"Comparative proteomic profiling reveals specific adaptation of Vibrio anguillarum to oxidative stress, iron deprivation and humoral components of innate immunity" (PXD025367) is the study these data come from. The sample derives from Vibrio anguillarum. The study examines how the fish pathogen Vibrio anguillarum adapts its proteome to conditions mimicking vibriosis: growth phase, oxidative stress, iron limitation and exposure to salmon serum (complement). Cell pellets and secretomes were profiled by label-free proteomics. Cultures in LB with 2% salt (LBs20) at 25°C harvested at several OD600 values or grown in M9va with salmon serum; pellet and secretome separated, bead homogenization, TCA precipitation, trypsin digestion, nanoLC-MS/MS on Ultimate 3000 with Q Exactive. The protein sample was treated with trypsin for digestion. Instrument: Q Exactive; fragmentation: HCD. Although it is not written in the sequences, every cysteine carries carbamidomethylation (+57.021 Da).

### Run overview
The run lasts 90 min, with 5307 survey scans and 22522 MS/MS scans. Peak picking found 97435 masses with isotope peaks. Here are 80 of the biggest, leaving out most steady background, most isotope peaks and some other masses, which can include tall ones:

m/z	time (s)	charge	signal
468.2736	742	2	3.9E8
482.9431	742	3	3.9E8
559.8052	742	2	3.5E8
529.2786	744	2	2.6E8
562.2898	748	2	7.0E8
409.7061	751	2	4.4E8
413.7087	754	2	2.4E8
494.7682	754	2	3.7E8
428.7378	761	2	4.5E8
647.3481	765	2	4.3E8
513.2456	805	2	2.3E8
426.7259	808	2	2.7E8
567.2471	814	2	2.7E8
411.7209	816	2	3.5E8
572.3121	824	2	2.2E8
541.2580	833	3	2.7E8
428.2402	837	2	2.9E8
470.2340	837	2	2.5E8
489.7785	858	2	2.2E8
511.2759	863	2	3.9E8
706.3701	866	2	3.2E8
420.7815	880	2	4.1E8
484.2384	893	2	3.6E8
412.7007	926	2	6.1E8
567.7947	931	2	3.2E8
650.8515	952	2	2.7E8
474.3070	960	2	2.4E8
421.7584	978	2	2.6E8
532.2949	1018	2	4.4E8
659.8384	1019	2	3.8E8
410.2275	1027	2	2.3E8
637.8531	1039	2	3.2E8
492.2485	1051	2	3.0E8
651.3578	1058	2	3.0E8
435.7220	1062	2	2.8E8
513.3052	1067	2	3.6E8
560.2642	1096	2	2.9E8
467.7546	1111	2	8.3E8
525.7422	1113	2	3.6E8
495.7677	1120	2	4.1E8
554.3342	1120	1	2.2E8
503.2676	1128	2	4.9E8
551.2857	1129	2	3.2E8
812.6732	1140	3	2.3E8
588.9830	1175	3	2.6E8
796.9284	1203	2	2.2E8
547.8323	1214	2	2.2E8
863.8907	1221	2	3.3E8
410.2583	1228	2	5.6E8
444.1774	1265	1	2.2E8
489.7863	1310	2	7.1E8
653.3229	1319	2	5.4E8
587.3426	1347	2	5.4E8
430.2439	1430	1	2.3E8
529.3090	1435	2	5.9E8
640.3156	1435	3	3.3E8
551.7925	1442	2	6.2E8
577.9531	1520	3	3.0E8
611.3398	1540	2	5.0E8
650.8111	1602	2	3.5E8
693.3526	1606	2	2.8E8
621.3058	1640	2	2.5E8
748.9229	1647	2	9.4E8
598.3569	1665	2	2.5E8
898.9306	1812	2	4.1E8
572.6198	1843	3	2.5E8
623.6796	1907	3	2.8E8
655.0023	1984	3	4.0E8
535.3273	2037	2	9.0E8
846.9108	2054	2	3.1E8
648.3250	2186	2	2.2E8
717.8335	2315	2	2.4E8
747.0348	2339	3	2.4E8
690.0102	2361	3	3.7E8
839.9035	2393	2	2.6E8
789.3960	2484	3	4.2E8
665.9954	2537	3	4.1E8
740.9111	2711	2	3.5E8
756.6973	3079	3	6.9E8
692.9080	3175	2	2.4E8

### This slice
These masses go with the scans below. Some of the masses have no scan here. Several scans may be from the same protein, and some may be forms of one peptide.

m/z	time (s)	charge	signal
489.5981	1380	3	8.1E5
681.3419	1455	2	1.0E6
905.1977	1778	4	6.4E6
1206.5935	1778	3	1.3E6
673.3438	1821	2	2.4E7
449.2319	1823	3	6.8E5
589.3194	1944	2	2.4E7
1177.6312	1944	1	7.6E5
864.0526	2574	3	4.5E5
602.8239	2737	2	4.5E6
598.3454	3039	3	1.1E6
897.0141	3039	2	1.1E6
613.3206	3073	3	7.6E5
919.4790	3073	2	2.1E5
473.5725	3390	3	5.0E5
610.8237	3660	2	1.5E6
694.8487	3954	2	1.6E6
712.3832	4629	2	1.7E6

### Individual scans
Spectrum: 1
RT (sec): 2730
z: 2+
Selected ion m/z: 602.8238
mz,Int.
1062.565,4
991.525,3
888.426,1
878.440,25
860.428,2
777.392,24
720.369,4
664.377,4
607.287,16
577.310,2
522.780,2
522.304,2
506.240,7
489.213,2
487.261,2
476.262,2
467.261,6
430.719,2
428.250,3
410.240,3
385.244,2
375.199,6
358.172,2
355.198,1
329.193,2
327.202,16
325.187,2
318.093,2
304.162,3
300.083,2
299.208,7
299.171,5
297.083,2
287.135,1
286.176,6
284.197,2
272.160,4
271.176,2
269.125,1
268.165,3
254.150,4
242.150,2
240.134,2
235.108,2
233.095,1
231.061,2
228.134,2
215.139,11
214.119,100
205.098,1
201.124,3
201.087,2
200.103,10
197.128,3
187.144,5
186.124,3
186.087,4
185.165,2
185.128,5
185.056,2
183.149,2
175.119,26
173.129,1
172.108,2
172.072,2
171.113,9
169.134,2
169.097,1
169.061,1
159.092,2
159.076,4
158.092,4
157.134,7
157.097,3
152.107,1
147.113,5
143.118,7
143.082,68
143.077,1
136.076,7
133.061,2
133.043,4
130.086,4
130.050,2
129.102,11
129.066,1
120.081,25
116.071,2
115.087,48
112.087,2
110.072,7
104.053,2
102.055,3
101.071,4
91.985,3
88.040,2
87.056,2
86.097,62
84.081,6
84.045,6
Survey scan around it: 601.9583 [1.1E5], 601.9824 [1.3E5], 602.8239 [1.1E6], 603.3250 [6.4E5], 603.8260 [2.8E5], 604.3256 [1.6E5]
What each peak is:
y1 +R 175.119
y2 +E 304.162
y3 +A 375.199
y4 +M 506.240
y5 +T 607.287
y6 +L 720.369
y7 +G 777.392
y8 +T 878.440
y9 +L 991.525
y10 +A 1062.565
b1 +[Carbamyl]-V 143.082
b2 +A 214.119
b3 +L 327.202
b4 +T 428.250
y1-NH3 158.092
y2-NH3 287.135
y3-NH3 358.172
y4-NH3 489.213
y8-H2O 860.428
y8-H2O 2+ 430.719
y9-H2O 2+ 487.261
y10-H2O 2+ 522.780
b4-H2O 410.240
b5-H2O 467.261
a1 115.087
a2 186.124
a3 299.208
int(GL-CO) 143.118
int(AL-CO) 157.134
int(TG) 159.076
int(GL) 171.113
int(AL) 185.128
int(LT-CO) 187.144
int(LT-H2O) 197.128
int(AE) 201.087
int(TM-CO) 205.098
int(LT) 215.139
int(TM) 233.095
int(LTG-H2O) 254.150
int(ALT-H2O) 268.165
int(LTG) 272.160
int(ALT) 286.176
int(LTGL) 385.244
Imm-E-H2O 84.045
Imm-L/I 86.097
Imm-E 102.055
Imm-M 104.053
Imm-R-NH3 112.087
Proposed peptide: [Carbamyl]-VALTGLTMAER (confidence 0.90)
Protein: ATP synthase subunit beta (atpD, A0A191W7F8)

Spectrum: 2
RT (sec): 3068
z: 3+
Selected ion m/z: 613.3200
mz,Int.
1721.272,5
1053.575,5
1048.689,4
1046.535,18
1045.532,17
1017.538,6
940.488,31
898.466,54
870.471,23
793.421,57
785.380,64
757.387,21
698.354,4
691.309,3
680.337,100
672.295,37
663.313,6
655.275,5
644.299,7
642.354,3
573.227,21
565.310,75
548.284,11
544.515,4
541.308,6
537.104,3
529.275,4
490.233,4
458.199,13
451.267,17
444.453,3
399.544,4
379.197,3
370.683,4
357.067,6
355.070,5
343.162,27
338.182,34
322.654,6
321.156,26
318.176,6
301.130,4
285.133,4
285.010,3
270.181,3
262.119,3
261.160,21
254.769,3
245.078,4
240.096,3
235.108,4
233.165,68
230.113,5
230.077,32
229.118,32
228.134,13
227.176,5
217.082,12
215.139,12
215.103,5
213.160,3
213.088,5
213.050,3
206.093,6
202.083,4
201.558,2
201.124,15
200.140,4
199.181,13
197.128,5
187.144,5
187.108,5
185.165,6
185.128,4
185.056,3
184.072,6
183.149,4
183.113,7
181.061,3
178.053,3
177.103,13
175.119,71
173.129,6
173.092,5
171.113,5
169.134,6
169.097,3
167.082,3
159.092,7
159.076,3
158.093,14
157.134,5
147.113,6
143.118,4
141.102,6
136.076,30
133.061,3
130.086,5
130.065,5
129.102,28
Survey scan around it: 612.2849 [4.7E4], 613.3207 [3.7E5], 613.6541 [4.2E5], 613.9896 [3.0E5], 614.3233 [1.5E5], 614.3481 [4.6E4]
What each peak is:
y1 +R 175.119
y2 +Y 338.182
y3 +I 451.267
y4 +N 565.310
y5 +D 680.337
y6 +I 793.421
y7 +F 940.488
y8 +L 1053.575
b2 +DE 245.078
b4 +GR 458.199
b5 +D 573.227
b6 +V 672.295
b7 +L 785.380
b8 +L 898.466
b9 +F 1045.532
y1-NH3 158.093
y2-NH3 321.156
y4-NH3 548.284
y5-NH3 663.313
b6-NH3 655.275
a2 217.082
a6 644.299
a7 757.387
a8 870.471
a9 1017.538
int(VL-CO) 185.165
int(DV-CO) 187.108
int(LL-CO) 199.181
int(NI-CO) 200.140
int(ID-CO) 201.124
int(DN-CO) 202.083
int(VL) 213.160
int(DV) 215.103
int(LL) 227.176
int(NI) 228.134
int(ID) 229.118
int(DN) 230.077
int(LF-CO) 233.165
int(LF) 261.160
int(IDN) 343.162
int(FIDN) 490.233
Imm-Y 136.076
b9 isotope 1046.535
Proposed peptide: DEGRDVLLFIDNIYR (confidence 0.99)
Protein: ATP synthase subunit beta (atpD, A0A191W7F8)

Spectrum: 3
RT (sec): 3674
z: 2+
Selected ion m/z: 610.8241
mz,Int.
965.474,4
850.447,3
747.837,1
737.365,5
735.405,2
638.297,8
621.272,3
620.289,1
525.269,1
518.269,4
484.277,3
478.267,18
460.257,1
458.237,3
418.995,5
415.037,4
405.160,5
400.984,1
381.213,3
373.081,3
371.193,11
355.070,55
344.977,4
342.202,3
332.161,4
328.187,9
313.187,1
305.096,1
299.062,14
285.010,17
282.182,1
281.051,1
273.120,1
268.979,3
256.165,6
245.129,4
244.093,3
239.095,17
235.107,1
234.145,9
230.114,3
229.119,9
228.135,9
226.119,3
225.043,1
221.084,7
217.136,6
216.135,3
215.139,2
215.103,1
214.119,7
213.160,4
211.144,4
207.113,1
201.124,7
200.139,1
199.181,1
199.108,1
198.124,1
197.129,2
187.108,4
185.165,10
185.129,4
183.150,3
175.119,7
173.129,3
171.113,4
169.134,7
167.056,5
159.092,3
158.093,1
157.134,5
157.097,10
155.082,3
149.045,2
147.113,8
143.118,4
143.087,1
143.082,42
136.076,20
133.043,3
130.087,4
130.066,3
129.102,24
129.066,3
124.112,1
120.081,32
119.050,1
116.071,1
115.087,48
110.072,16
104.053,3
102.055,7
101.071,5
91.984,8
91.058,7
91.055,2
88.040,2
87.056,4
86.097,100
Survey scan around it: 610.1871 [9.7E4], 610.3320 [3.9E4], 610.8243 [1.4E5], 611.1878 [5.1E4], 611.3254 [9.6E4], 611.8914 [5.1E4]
What each peak is:
y1 +K 147.113
y2 +S 234.145
y3 +F 381.213
y4 +P 478.267
y5 +C 638.297
y6 +V 737.365
y7 +L 850.447
y8 +D 965.474
b1 +[Carbamyl]-V 143.082
b2 +I 256.165
b3 +D 371.193
b4 +L 484.277
y1-H2O 129.102
y1-NH3 130.087
y2-H2O 216.135
y4-H2O 460.257
y5-H2O 620.289
y5-NH3 621.272
a1 115.087
int(LV-CO) 185.165
int(ID-CO) 201.124
int(FS-CO) 207.113
int(LV) 213.160
int(ID) 229.119
int(FS) 235.107
int(PF) 245.129
int(DLV) 328.187
int(PFS) 332.161
int(IDL) 342.202
int(CPF) 405.160
Imm-L/I 86.097
Imm-D 88.040
Imm-F 120.081
Imm-C(cam) 133.043
Proposed peptide: [Carbamyl]-VIDLVCPFSK (confidence 0.90)
Protein: ATP synthase subunit beta (atpD, A0A191W7F8)

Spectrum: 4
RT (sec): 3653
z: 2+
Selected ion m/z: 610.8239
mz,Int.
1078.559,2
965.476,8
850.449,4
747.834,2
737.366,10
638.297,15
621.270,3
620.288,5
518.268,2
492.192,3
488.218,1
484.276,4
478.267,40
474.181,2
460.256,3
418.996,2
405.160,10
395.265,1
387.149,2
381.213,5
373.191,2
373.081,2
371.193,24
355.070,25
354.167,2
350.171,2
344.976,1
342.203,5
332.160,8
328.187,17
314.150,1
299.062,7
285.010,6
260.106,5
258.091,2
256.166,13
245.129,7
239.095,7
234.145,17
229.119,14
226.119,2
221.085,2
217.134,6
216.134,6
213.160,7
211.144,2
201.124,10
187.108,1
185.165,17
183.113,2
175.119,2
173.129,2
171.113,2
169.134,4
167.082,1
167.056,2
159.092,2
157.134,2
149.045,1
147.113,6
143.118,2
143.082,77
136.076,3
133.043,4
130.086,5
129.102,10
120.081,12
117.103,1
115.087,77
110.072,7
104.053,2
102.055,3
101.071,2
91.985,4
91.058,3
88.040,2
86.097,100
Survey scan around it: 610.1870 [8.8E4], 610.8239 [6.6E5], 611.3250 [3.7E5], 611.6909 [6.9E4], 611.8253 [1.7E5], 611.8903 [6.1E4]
Same precursor as scan 3 and at about the same time. The peaks in common include scan 3's y1, y2, y3, y4, y5, y6, y7 and y8.
What each peak is:
y1 +K 147.113
y2 +S 234.145
y3 +F 381.213
y4 +P 478.267
y5 +C 638.297
y6 +V 737.366
y7 +L 850.449
y8 +D 965.476
y9 +I 1078.559
b1 +[Carbamyl]-V 143.082
b2 +I 256.166
b3 +D 371.193
b4 +L 484.276
y1-H2O 129.102
y1-NH3 130.086
y2-H2O 216.134
y4-H2O 460.256
y5-H2O 620.288
y5-NH3 621.270
a1 115.087
int(LV-CO) 185.165
int(ID-CO) 201.124
int(LV) 213.160
int(PF-CO) 217.134
int(ID) 229.119
int(PF) 245.129
int(CP) 258.091
int(VC) 260.106
int(PFS-H2O) 314.150
int(DLV) 328.187
int(PFS) 332.160
int(IDL) 342.203
int(LVC) 373.191
int(CPF) 405.160
int(DLVC) 488.218
int(CPFS) 492.192
Imm-L/I 86.097
Imm-D 88.040
Imm-F 120.081
Imm-C(cam) 133.043
Proposed peptide: [Carbamyl]-VIDLVCPFSK (confidence 0.90)
Protein: ATP synthase subunit beta (atpD, A0A191W7F8)

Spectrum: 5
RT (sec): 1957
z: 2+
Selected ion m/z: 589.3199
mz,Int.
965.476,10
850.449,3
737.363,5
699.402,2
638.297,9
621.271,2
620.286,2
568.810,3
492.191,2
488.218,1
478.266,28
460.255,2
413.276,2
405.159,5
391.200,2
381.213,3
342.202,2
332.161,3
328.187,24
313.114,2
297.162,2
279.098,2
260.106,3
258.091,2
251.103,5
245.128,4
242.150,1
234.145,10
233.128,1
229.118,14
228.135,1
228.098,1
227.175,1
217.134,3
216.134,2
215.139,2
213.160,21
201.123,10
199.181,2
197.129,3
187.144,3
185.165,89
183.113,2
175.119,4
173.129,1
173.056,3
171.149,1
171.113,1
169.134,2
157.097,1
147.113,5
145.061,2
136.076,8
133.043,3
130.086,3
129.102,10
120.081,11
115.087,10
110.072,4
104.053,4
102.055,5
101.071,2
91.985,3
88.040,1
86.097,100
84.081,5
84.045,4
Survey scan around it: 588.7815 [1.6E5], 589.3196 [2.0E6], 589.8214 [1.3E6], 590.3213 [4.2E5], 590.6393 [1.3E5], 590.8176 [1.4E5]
Against scan 4, the neutral mass is about 43.01 Da lighter. The peaks in common include that scan's y1, y2, y3, y4, y5, y6, y7 and y8. Shifted by that mass: that scan's b2 to 213.160, b3 to 328.187.
What each peak is:
y1 +K 147.113
y2 +S 234.145
y3 +F 381.213
y4 +P 478.266
y5 +C 638.297
y6 +V 737.363
y7 +L 850.449
y8 +D 965.476
b2 +VI 213.160
b3 +D 328.187
y1-H2O 129.102
y1-NH3 130.086
y2-H2O 216.134
y4-H2O 460.255
y5-H2O 620.286
y5-NH3 621.271
a2 185.165
int(ID-CO) 201.123
int(PF-CO) 217.134
int(ID) 229.118
int(PF) 245.128
int(CP) 258.091
int(VC) 260.106
int(PFS) 332.161
int(IDL) 342.202
int(CPF) 405.159
int(DLVC) 488.218
int(CPFS) 492.191
Imm-K-NH3 84.081
Imm-L/I 86.097
Imm-D 88.040
Imm-F 120.081
Imm-C(cam) 133.043
Proposed peptide: VIDLVCPFSK (confidence 0.99)
Protein: ATP synthase subunit beta (atpD, A0A191W7F8)

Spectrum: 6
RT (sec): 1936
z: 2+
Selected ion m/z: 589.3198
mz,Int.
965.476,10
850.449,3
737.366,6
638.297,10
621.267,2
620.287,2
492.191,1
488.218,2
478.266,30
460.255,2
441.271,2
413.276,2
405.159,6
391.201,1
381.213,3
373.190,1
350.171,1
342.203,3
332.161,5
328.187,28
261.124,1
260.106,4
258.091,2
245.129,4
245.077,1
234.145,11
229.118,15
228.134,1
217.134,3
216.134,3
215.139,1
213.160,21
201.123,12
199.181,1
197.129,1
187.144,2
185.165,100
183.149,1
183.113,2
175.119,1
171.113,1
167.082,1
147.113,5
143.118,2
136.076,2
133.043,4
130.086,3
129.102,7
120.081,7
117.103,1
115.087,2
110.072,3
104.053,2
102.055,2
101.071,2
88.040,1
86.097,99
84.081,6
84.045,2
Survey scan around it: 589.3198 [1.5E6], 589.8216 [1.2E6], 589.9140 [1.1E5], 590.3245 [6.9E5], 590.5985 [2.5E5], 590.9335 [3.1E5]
The same precursor as scan 5 and at about the same time. The peaks in common include scan 5's y1, y2, y3, y4, y5, y6, y7 and y8.
What each peak is:
y1 +K 147.113
y2 +S 234.145
y3 +F 381.213
y4 +P 478.266
y5 +C 638.297
y6 +V 737.366
y7 +L 850.449
y8 +D 965.476
b2 +VI 213.160
b3 +D 328.187
b4 +L 441.271
y1-H2O 129.102
y1-NH3 130.086
y2-H2O 216.134
y4-H2O 460.255
y5-H2O 620.287
y5-NH3 621.267
a2 185.165
a4 413.276
int(ID-CO) 201.123
int(PF-CO) 217.134
int(ID) 229.118
int(PF) 245.129
int(CP) 258.091
int(VC) 260.106
int(PFS) 332.161
int(IDL) 342.203
int(LVC) 373.190
int(CPF) 405.159
int(DLVC) 488.218
int(CPFS) 492.191
Imm-K-NH3 84.081
Imm-L/I 86.097
Imm-D 88.040
Imm-F 120.081
Imm-C(cam) 133.043
Proposed peptide: VIDLVCPFSK (confidence 0.99)
Protein: ATP synthase subunit beta (atpD, A0A191W7F8)

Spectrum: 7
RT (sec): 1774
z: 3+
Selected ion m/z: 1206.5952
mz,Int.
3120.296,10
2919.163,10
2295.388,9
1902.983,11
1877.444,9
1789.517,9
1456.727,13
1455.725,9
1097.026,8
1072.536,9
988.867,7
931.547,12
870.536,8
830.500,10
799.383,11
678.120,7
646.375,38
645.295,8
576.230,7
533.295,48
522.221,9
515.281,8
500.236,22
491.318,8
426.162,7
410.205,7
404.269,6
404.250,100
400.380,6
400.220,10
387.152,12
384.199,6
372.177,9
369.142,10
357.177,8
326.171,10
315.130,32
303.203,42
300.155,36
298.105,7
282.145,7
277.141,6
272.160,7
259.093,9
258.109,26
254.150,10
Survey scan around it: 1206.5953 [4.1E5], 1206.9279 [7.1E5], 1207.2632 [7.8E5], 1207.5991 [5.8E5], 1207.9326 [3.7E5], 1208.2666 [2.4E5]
What each peak is:
y3 +GVK 303.203
y4 +T 404.250
y5 +E 533.295
y6 +L 646.375
y8 +AL 830.500
y9 +T 931.547
b3 +GEI 300.155
b4 +G 357.177
b8 799.383
b13 1455.725
y5-H2O 515.281
b3-H2O 282.145
b5-H2O 410.205
a3 272.160
int(EQ) 258.109
int(EE) 259.093
int(EEQ-H2O) 369.142
int(EEL) 372.177
int(EEQ) 387.152
b13 isotope 1456.727
Proposed peptide: GEIGAEELYSIHRPAPSYEEQSNETALLETGVK (confidence 0.90)
Protein: ATP synthase subunit beta (atpD, A0A191W7F8)

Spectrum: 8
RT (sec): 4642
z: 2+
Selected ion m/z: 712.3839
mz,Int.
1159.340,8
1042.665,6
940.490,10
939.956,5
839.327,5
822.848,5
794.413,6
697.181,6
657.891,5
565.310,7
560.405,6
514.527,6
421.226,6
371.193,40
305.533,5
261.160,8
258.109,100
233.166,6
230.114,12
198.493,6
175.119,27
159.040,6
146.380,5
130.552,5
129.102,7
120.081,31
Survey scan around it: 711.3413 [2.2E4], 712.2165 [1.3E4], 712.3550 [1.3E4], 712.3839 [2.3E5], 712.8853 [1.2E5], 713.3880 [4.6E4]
Against scan 2, the neutral mass is about 414.18 Da lighter. Shared peaks include that scan's y1, y4 and y7. Shifted by that mass: scan 2's b5 to 159.040 (b1 here), b6 to 258.109 (b2 here), b7 to 371.193 (b3 here).
What each peak is:
y1 +R 175.119
y4 +NIY 565.310
y7 +FID 940.490
b1 +[Carbamyl]-D 159.040
b2 +V 258.109
b3 +L 371.193
a2 230.114
int(LF-CO) 233.166
int(LF) 261.160
Imm-F 120.081
Proposed peptide: [Carbamyl]-DVLLFIDNIYR (confidence 0.85)
Protein: ATP synthase subunit beta (atpD, A0A191W7F8)

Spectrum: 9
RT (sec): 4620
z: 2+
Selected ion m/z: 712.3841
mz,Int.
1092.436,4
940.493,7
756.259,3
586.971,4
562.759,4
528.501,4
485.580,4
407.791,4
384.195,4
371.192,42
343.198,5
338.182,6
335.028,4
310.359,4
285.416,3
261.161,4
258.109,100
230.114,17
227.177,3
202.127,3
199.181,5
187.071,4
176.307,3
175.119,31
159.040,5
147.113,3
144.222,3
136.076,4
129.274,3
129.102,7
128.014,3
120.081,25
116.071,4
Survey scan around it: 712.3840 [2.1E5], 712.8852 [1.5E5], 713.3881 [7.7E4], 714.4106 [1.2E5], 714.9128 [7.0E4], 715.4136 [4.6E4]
The same precursor as scan 8 and at about the same time. Recurring here: scan 8's b1, b2, b3, y1 and y7.
What each peak is:
y1 +R 175.119
y2 +Y 338.182
y7 940.493
b1 +[Carbamyl]-D 159.040
b2 +V 258.109
b3 +L 371.192
a2 230.114
a3 343.198
int(LL-CO) 199.181
int(LL) 227.177
int(LF) 261.161
Imm-F 120.081
Imm-Y 136.076
Proposed peptide: [Carbamyl]-DVLLFIDNIYR (confidence 0.90)
Protein: ATP synthase subunit beta (atpD, A0A191W7F8)

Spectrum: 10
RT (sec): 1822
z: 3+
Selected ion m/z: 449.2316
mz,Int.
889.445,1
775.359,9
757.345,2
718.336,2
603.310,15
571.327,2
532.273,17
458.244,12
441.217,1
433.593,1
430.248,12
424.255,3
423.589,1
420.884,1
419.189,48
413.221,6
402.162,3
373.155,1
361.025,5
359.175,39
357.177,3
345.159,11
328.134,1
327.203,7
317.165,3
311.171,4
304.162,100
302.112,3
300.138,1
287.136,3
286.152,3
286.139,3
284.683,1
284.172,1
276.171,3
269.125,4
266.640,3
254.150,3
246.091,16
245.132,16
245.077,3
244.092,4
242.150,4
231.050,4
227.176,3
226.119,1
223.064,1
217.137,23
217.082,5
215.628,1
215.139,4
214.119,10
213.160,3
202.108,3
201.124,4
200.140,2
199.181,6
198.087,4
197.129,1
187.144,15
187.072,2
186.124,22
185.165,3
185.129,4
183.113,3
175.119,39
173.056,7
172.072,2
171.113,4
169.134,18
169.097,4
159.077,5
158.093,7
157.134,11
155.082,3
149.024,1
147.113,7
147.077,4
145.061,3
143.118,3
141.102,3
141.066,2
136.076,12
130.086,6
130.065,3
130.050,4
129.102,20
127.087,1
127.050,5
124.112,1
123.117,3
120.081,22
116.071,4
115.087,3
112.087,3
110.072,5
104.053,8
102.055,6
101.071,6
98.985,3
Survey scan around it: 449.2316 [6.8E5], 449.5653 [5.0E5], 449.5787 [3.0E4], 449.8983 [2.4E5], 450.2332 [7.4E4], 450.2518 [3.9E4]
What each peak is:
y1 +R 175.119
y2 +E 304.162
y3 +D 419.189
y4 +I 532.273
y4 2+ 266.640
y5 +A 603.310
y6 +D 718.336
y7 +G 775.359
b2 +IM 245.132
b3 +N 359.175
b4 +V 458.244
b5 +L 571.327
y1-NH3 158.093
y2-H2O 286.152
y2-NH3 287.136
y3-NH3 402.162
y7-H2O 757.345
b4-NH3 441.217
a2 217.137
a4 430.248
int(LG-CO) 143.118
int(GD-CO) 145.061
int(AI-CO) 157.134
int(DA-CO) 159.077
int(LG) 171.113
int(GD) 173.056
int(AI) 185.129
int(VL-CO) 185.165
int(NV-CO) 186.124
int(DA) 187.072
int(VL) 213.160
int(NV) 214.119
int(DE-CO) 217.082
int(GDA) 244.092
int(DE) 245.077
int(MN) 246.091
int(LGD) 286.139
int(NVL) 327.203
int(MNV) 345.159
int(LGDA) 357.177
Imm-E 102.055
Imm-M 104.053
Imm-R-NH3 112.087
Proposed peptide: IMNVLGDAIDER (confidence 0.99)
Protein: ATP synthase subunit beta (atpD, A0A191W7F8)

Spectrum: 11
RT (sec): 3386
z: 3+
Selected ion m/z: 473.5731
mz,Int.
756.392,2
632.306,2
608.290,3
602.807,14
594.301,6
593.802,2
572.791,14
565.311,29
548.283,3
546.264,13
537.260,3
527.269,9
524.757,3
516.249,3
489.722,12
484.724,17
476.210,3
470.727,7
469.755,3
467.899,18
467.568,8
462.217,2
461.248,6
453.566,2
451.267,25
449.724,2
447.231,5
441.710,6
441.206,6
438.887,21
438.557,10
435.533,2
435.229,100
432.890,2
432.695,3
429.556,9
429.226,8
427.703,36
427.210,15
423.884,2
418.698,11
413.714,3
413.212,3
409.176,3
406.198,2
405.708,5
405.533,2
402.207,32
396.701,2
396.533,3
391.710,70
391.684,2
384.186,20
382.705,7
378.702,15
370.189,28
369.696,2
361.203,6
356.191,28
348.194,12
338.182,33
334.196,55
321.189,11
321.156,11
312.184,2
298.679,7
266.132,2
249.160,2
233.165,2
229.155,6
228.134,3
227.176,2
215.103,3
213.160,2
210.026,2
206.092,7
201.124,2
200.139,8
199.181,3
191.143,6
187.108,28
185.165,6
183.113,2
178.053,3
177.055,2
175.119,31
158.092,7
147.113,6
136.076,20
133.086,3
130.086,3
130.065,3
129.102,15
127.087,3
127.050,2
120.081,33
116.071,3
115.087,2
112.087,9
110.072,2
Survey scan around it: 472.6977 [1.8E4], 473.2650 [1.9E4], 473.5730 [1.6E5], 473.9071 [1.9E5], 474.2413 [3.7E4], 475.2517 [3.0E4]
Compared with scan 2, the neutral mass is about 419.24 Da lighter. Recurring here: scan 2's y1, y2, y3 and y4.
What each peak is:
y1 +R 175.119
y2 +Y 338.182
y3 +I 451.267
y4 +N 565.311
y7 2+ +FID[Cation:Ca] 489.722
y8 2+ +L 546.264
y9 2+ +L 602.807
y9 3+ 402.207
y10 3+ +V 435.229
b2 +DV 215.103
y1-NH3 158.092
y2-NH3 321.156
y4-NH3 548.283
y8-H2O 2+ 537.260
y9-H2O 2+ 593.802
a2 187.108
precursor-H2O 3+ 467.568
precursor-NH3 3+ 467.899
Imm-R-NH3 112.087
Imm-F 120.081
Imm-Y 136.076
Proposed peptide: DVLLFIDNIYR and a calcium ion in place of two protons (+37.947 Da), position not fixed by the fragments (confidence 0.90)
Protein: ATP synthase subunit beta (atpD, A0A191W7F8)

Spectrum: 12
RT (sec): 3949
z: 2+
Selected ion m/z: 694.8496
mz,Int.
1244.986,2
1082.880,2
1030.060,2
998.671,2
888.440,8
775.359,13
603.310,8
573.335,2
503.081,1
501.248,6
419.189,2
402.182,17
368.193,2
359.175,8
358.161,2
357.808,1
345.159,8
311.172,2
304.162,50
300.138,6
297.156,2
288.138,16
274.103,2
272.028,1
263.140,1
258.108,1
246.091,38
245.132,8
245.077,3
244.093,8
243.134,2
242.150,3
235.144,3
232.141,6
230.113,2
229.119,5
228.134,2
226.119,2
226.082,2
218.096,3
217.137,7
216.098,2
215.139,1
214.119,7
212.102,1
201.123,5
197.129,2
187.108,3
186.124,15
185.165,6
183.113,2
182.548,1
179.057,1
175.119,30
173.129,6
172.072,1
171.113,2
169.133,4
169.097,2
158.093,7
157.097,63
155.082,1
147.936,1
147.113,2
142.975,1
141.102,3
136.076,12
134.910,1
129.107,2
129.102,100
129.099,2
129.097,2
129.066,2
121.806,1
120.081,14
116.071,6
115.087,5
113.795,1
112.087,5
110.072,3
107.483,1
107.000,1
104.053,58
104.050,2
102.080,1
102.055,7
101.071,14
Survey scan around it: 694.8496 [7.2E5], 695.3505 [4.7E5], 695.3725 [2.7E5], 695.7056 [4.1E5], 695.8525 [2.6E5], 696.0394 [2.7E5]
Against scan 10, this peptide measures about 43.01 Da heavier. Shared peaks include that scan's y1, y2, y3, y5 and y7. Shifted by that mass: that scan's b2 to 288.138, b3 to 402.182, b4 to 501.248.
What each peak is:
y1 +R 175.119
y2 +E 304.162
y3 +D 419.189
y5 +AI 603.310
y7 +GD 775.359
y8 +L 888.440
b1 +[Carbamyl]-I 157.097
b2 +M 288.138
b3 +N 402.182
b4 +V 501.248
y1-NH3 158.093
a1 129.102
int(LG) 171.113
int(NV-CO) 186.124
int(ID-CO) 201.123
int(NV) 214.119
int(MN-CO) 218.096
int(ID) 229.119
int(GDA) 244.093
int(DE) 245.077
int(MN) 246.091
int(MNV) 345.159
int(IDE) 358.161
Imm-E 102.055
Imm-M 104.053
Imm-R-NH3 112.087
Proposed peptide: [Carbamyl]-IMNVLGDAIDER (confidence 0.90)
Protein: ATP synthase subunit beta (atpD, A0A191W7F8)

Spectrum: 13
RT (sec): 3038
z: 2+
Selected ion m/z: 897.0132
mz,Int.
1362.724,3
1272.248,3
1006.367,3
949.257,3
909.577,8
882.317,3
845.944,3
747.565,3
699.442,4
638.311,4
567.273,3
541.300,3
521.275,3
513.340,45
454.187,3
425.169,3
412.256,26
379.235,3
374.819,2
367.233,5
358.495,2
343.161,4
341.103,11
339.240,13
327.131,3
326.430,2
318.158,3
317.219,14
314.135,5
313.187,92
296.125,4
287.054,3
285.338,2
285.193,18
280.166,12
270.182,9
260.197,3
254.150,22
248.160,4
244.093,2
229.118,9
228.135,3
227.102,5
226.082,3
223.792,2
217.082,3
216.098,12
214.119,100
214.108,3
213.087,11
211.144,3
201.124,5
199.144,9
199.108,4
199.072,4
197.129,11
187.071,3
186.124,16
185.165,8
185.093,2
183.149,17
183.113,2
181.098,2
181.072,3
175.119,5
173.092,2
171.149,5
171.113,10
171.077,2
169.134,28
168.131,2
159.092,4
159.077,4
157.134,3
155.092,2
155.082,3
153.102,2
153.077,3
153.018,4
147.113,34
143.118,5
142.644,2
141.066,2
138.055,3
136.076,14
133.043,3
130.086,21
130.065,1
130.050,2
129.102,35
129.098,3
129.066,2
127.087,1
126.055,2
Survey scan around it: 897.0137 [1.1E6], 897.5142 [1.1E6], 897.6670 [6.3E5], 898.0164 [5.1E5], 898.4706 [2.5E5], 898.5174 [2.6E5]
What each peak is:
y1 +K 147.113
y2 +I 260.197
y3 +G 317.219
y5 +PV 513.340
y7 +SV 699.442
y9 +PI 909.577
b2 +[Carbamyl]-GL 214.119
b3 +V 313.187
b4 +V 412.256
b5 +E 541.300
y1-H2O 129.102
y1-NH3 130.086
b6-NH3 638.311
a2 186.124
a3 285.193
int(GA) 129.066
int(TG-H2O) 141.066
int(GI-CO) 143.118
int(TG) 159.077
int(VP-CO) 169.134
int(GI) 171.113
int(VV-CO) 171.149
int(IS-H2O) 183.113
int(PI-CO) 183.149
int(VP) 197.129
int(VV) 199.144
int(IS) 201.124
int(PI) 211.144
int(NT) 216.098
int(EN-H2O) 226.082
int(VE) 229.118
int(EN) 244.093
int(PVG) 254.150
int(VGI) 270.182
int(VEN) 343.161
int(PVGI) 367.233
Proposed peptide: [Carbamyl]-GLVVENTGAPISVPVGIK (confidence 0.90)
Protein: ATP synthase subunit beta (atpD, A0A191W7F8)

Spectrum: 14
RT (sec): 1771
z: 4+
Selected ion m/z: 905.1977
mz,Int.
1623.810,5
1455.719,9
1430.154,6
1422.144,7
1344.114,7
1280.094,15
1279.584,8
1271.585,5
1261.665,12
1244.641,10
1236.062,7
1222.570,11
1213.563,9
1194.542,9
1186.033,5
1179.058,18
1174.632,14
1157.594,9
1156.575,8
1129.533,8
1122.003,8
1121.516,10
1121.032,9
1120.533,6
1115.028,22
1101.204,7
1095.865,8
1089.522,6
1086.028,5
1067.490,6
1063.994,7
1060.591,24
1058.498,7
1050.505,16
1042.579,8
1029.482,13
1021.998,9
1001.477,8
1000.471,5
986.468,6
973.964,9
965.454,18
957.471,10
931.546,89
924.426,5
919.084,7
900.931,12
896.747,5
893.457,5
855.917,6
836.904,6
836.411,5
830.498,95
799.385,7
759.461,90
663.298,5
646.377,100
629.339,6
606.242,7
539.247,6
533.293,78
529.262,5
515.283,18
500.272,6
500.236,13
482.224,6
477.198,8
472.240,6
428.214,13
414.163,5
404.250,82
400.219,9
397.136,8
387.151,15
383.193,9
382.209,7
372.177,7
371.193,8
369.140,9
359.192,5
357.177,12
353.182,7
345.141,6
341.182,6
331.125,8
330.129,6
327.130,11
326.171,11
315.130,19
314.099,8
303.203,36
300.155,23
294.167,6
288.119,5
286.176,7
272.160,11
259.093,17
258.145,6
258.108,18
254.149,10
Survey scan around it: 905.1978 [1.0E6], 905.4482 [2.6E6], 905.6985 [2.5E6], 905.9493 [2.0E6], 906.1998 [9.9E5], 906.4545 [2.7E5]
The same neutral mass as scan 7, at another charge and at about the same time. The peaks in common include that scan's b8, b13, y3, y4, y5, y6, y8 and y9.
What each peak is:
y3 +GVK 303.203
y4 +T 404.250
y5 +E 533.293
y6 +L 646.377
y7 +L 759.461
y8 +A 830.498
y9 +T 931.546
y10 +E 1060.591
y11 +N 1174.632
y12 +S 1261.665
b3 +GEI 300.155
b4 +G 357.177
b5 +A 428.214
b8 +EEL 799.385
b13 1455.719
b15 +PA 1623.810
b19 2+ 1050.505
b20 2+ +E 1115.028
b21 2+ +Q 1179.058
b22 2+ +S 1222.570
b23 2+ +N 1279.584
b24 2+ +E 1344.114
b26 2+ +TA 1430.154
y3-NH3 286.176
y5-H2O 515.283
y5-H2O 2+ 258.145
y10-H2O 1042.579
y12-NH3 1244.641
b6-H2O 539.247
b22-H2O 2+ 1213.563
a3 272.160
a5 400.219
precursor-NH3 4+ 900.931
int(EQ) 258.108
int(EE) 259.093
int(ETG) 288.119
int(HR) 294.167
int(EQS-H2O) 327.130
int(AEE) 330.129
int(SNE) 331.125
int(EQS) 345.141
int(PAPS) 353.182
int(EEQ-H2O) 369.140
int(EIGA) 371.193
int(EEL) 372.177
int(EEQ) 387.151
int(PSYE) 477.198
int(PSYEE) 606.242
b23 2+ isotope 1280.094
Proposed peptide: GEIGAEELYSIHRPAPSYEEQSNETALLETGVK (confidence 0.99)
Protein: ATP synthase subunit beta (atpD, A0A191W7F8)

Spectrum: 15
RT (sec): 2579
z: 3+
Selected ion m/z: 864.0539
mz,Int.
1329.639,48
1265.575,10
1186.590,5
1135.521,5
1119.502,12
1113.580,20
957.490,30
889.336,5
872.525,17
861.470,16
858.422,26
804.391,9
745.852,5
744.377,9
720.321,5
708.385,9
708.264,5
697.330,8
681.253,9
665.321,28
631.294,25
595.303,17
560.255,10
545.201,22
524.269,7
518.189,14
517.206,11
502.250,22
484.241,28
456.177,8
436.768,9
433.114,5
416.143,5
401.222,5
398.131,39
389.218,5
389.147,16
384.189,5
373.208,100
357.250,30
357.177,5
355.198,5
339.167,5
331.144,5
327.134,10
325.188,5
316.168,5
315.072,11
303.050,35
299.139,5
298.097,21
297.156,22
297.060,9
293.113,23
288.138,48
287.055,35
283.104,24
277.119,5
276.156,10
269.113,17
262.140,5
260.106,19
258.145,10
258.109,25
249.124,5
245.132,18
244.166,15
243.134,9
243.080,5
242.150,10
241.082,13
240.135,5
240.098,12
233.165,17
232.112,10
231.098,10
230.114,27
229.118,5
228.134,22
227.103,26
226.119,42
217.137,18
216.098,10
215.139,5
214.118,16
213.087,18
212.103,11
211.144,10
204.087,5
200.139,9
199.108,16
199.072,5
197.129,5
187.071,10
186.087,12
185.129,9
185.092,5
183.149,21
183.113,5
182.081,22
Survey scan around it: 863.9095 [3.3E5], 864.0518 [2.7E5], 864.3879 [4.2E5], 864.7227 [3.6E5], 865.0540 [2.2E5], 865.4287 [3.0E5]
What each peak is:
y2 +EK 276.156
y3 +P 373.208
y4 +E 502.250
y5 +E 631.294
y6 +I 744.377
y7 +N 858.422
y8 +V 957.490
y10 +GV 1113.580
b2 +EG 187.071
b4 +ND 416.143
b7 +FYY 889.336
y2-H2O 258.145
y3-H2O 355.198
y4-H2O 484.241
b3-H2O 283.104
b4-H2O 398.131
b5-H2O 545.201
b6-H2O 708.264
int(AGV) 228.134
int(EAG-H2O) 240.098
int(EAG) 258.109
int(NIE-H2O) 339.167
int(NIE) 357.177
int(EMQ) 389.147
int(YYE) 456.177
int(EMQE) 518.189
Proposed peptide: EGNDFYYEMQEAGVVNIEEPEK (confidence 0.99)
Protein: ATP synthase subunit beta (atpD, A0A191W7F8)

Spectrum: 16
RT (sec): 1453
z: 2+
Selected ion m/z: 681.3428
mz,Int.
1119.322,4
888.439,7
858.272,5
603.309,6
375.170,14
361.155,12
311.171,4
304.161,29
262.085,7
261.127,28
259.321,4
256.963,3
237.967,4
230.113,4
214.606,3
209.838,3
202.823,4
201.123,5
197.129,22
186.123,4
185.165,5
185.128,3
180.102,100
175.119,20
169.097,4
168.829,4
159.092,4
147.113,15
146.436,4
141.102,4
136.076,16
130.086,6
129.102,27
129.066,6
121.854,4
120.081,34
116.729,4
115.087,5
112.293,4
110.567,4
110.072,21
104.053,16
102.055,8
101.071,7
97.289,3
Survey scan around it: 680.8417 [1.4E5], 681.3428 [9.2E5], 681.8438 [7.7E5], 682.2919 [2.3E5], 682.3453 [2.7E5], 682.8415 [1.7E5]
Against scan 10, this peptide measures about 16.00 Da heavier. Recurring here: that scan's y1, y2 and y5. Moved by the same mass: that scan's b2 to 261.127, b3 to 375.170.
What each peak is:
y1 +R 175.119
y2 +E 304.161
y5 +AID 603.309
y8 +LGD 888.439
b2 +IM[Oxidation] 261.127
b3 +N 375.170
b2-CH4SO 197.129
b3-CH4SO 311.171
int(M[Oxidation]NV) 361.155
Imm-E 102.055
Imm-M 104.053
Proposed peptide: IM[Oxidation]NVLGDAIDER (confidence 0.99)
Protein: ATP synthase subunit beta (atpD, A0A191W7F8)

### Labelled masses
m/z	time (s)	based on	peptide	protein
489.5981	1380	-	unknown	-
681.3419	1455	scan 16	IM[Oxidation]NVLGDAIDER	atpD
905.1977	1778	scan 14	GEIGAEELYSIHRPAPSYEEQSNETALLETGVK	atpD
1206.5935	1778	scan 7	GEIGAEELYSIHRPAPSYEEQSNETALLETGVK	atpD
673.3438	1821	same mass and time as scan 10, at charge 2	IMNVLGDAIDER	atpD
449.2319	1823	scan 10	IMNVLGDAIDER	atpD
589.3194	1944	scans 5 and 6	VIDLVCPFSK	atpD
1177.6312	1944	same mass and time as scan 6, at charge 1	VIDLVCPFSK	atpD
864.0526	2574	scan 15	EGNDFYYEMQEAGVVNIEEPEK	atpD
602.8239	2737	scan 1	[Carbamyl]-VALTGLTMAER	atpD
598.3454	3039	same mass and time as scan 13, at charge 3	[Carbamyl]-GLVVENTGAPISVPVGIK	atpD
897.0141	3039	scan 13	[Carbamyl]-GLVVENTGAPISVPVGIK	atpD
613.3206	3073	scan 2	DEGRDVLLFIDNIYR	atpD
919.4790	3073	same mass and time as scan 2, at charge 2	DEGRDVLLFIDNIYR	atpD
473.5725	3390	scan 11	DVLLFIDNIYR and a calcium ion in place of two protons (+37.947 Da), position not fixed by the fragments	atpD
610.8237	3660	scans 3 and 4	[Carbamyl]-VIDLVCPFSK	atpD
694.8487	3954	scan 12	[Carbamyl]-IMNVLGDAIDER	atpD
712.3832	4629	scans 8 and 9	[Carbamyl]-DVLLFIDNIYR	atpD

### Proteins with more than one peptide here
- Scans 1, 2, 3, 4, 5, 6, 7, 8, 9, 10, 11, 12, 13, 14, 15 and 16: 8 peptides of ATP synthase subunit beta (atpD, A0A191W7F8). These scans cover residues 66-83, 88-142, 186-207, 227-237 and 240-254 of its 467 residues.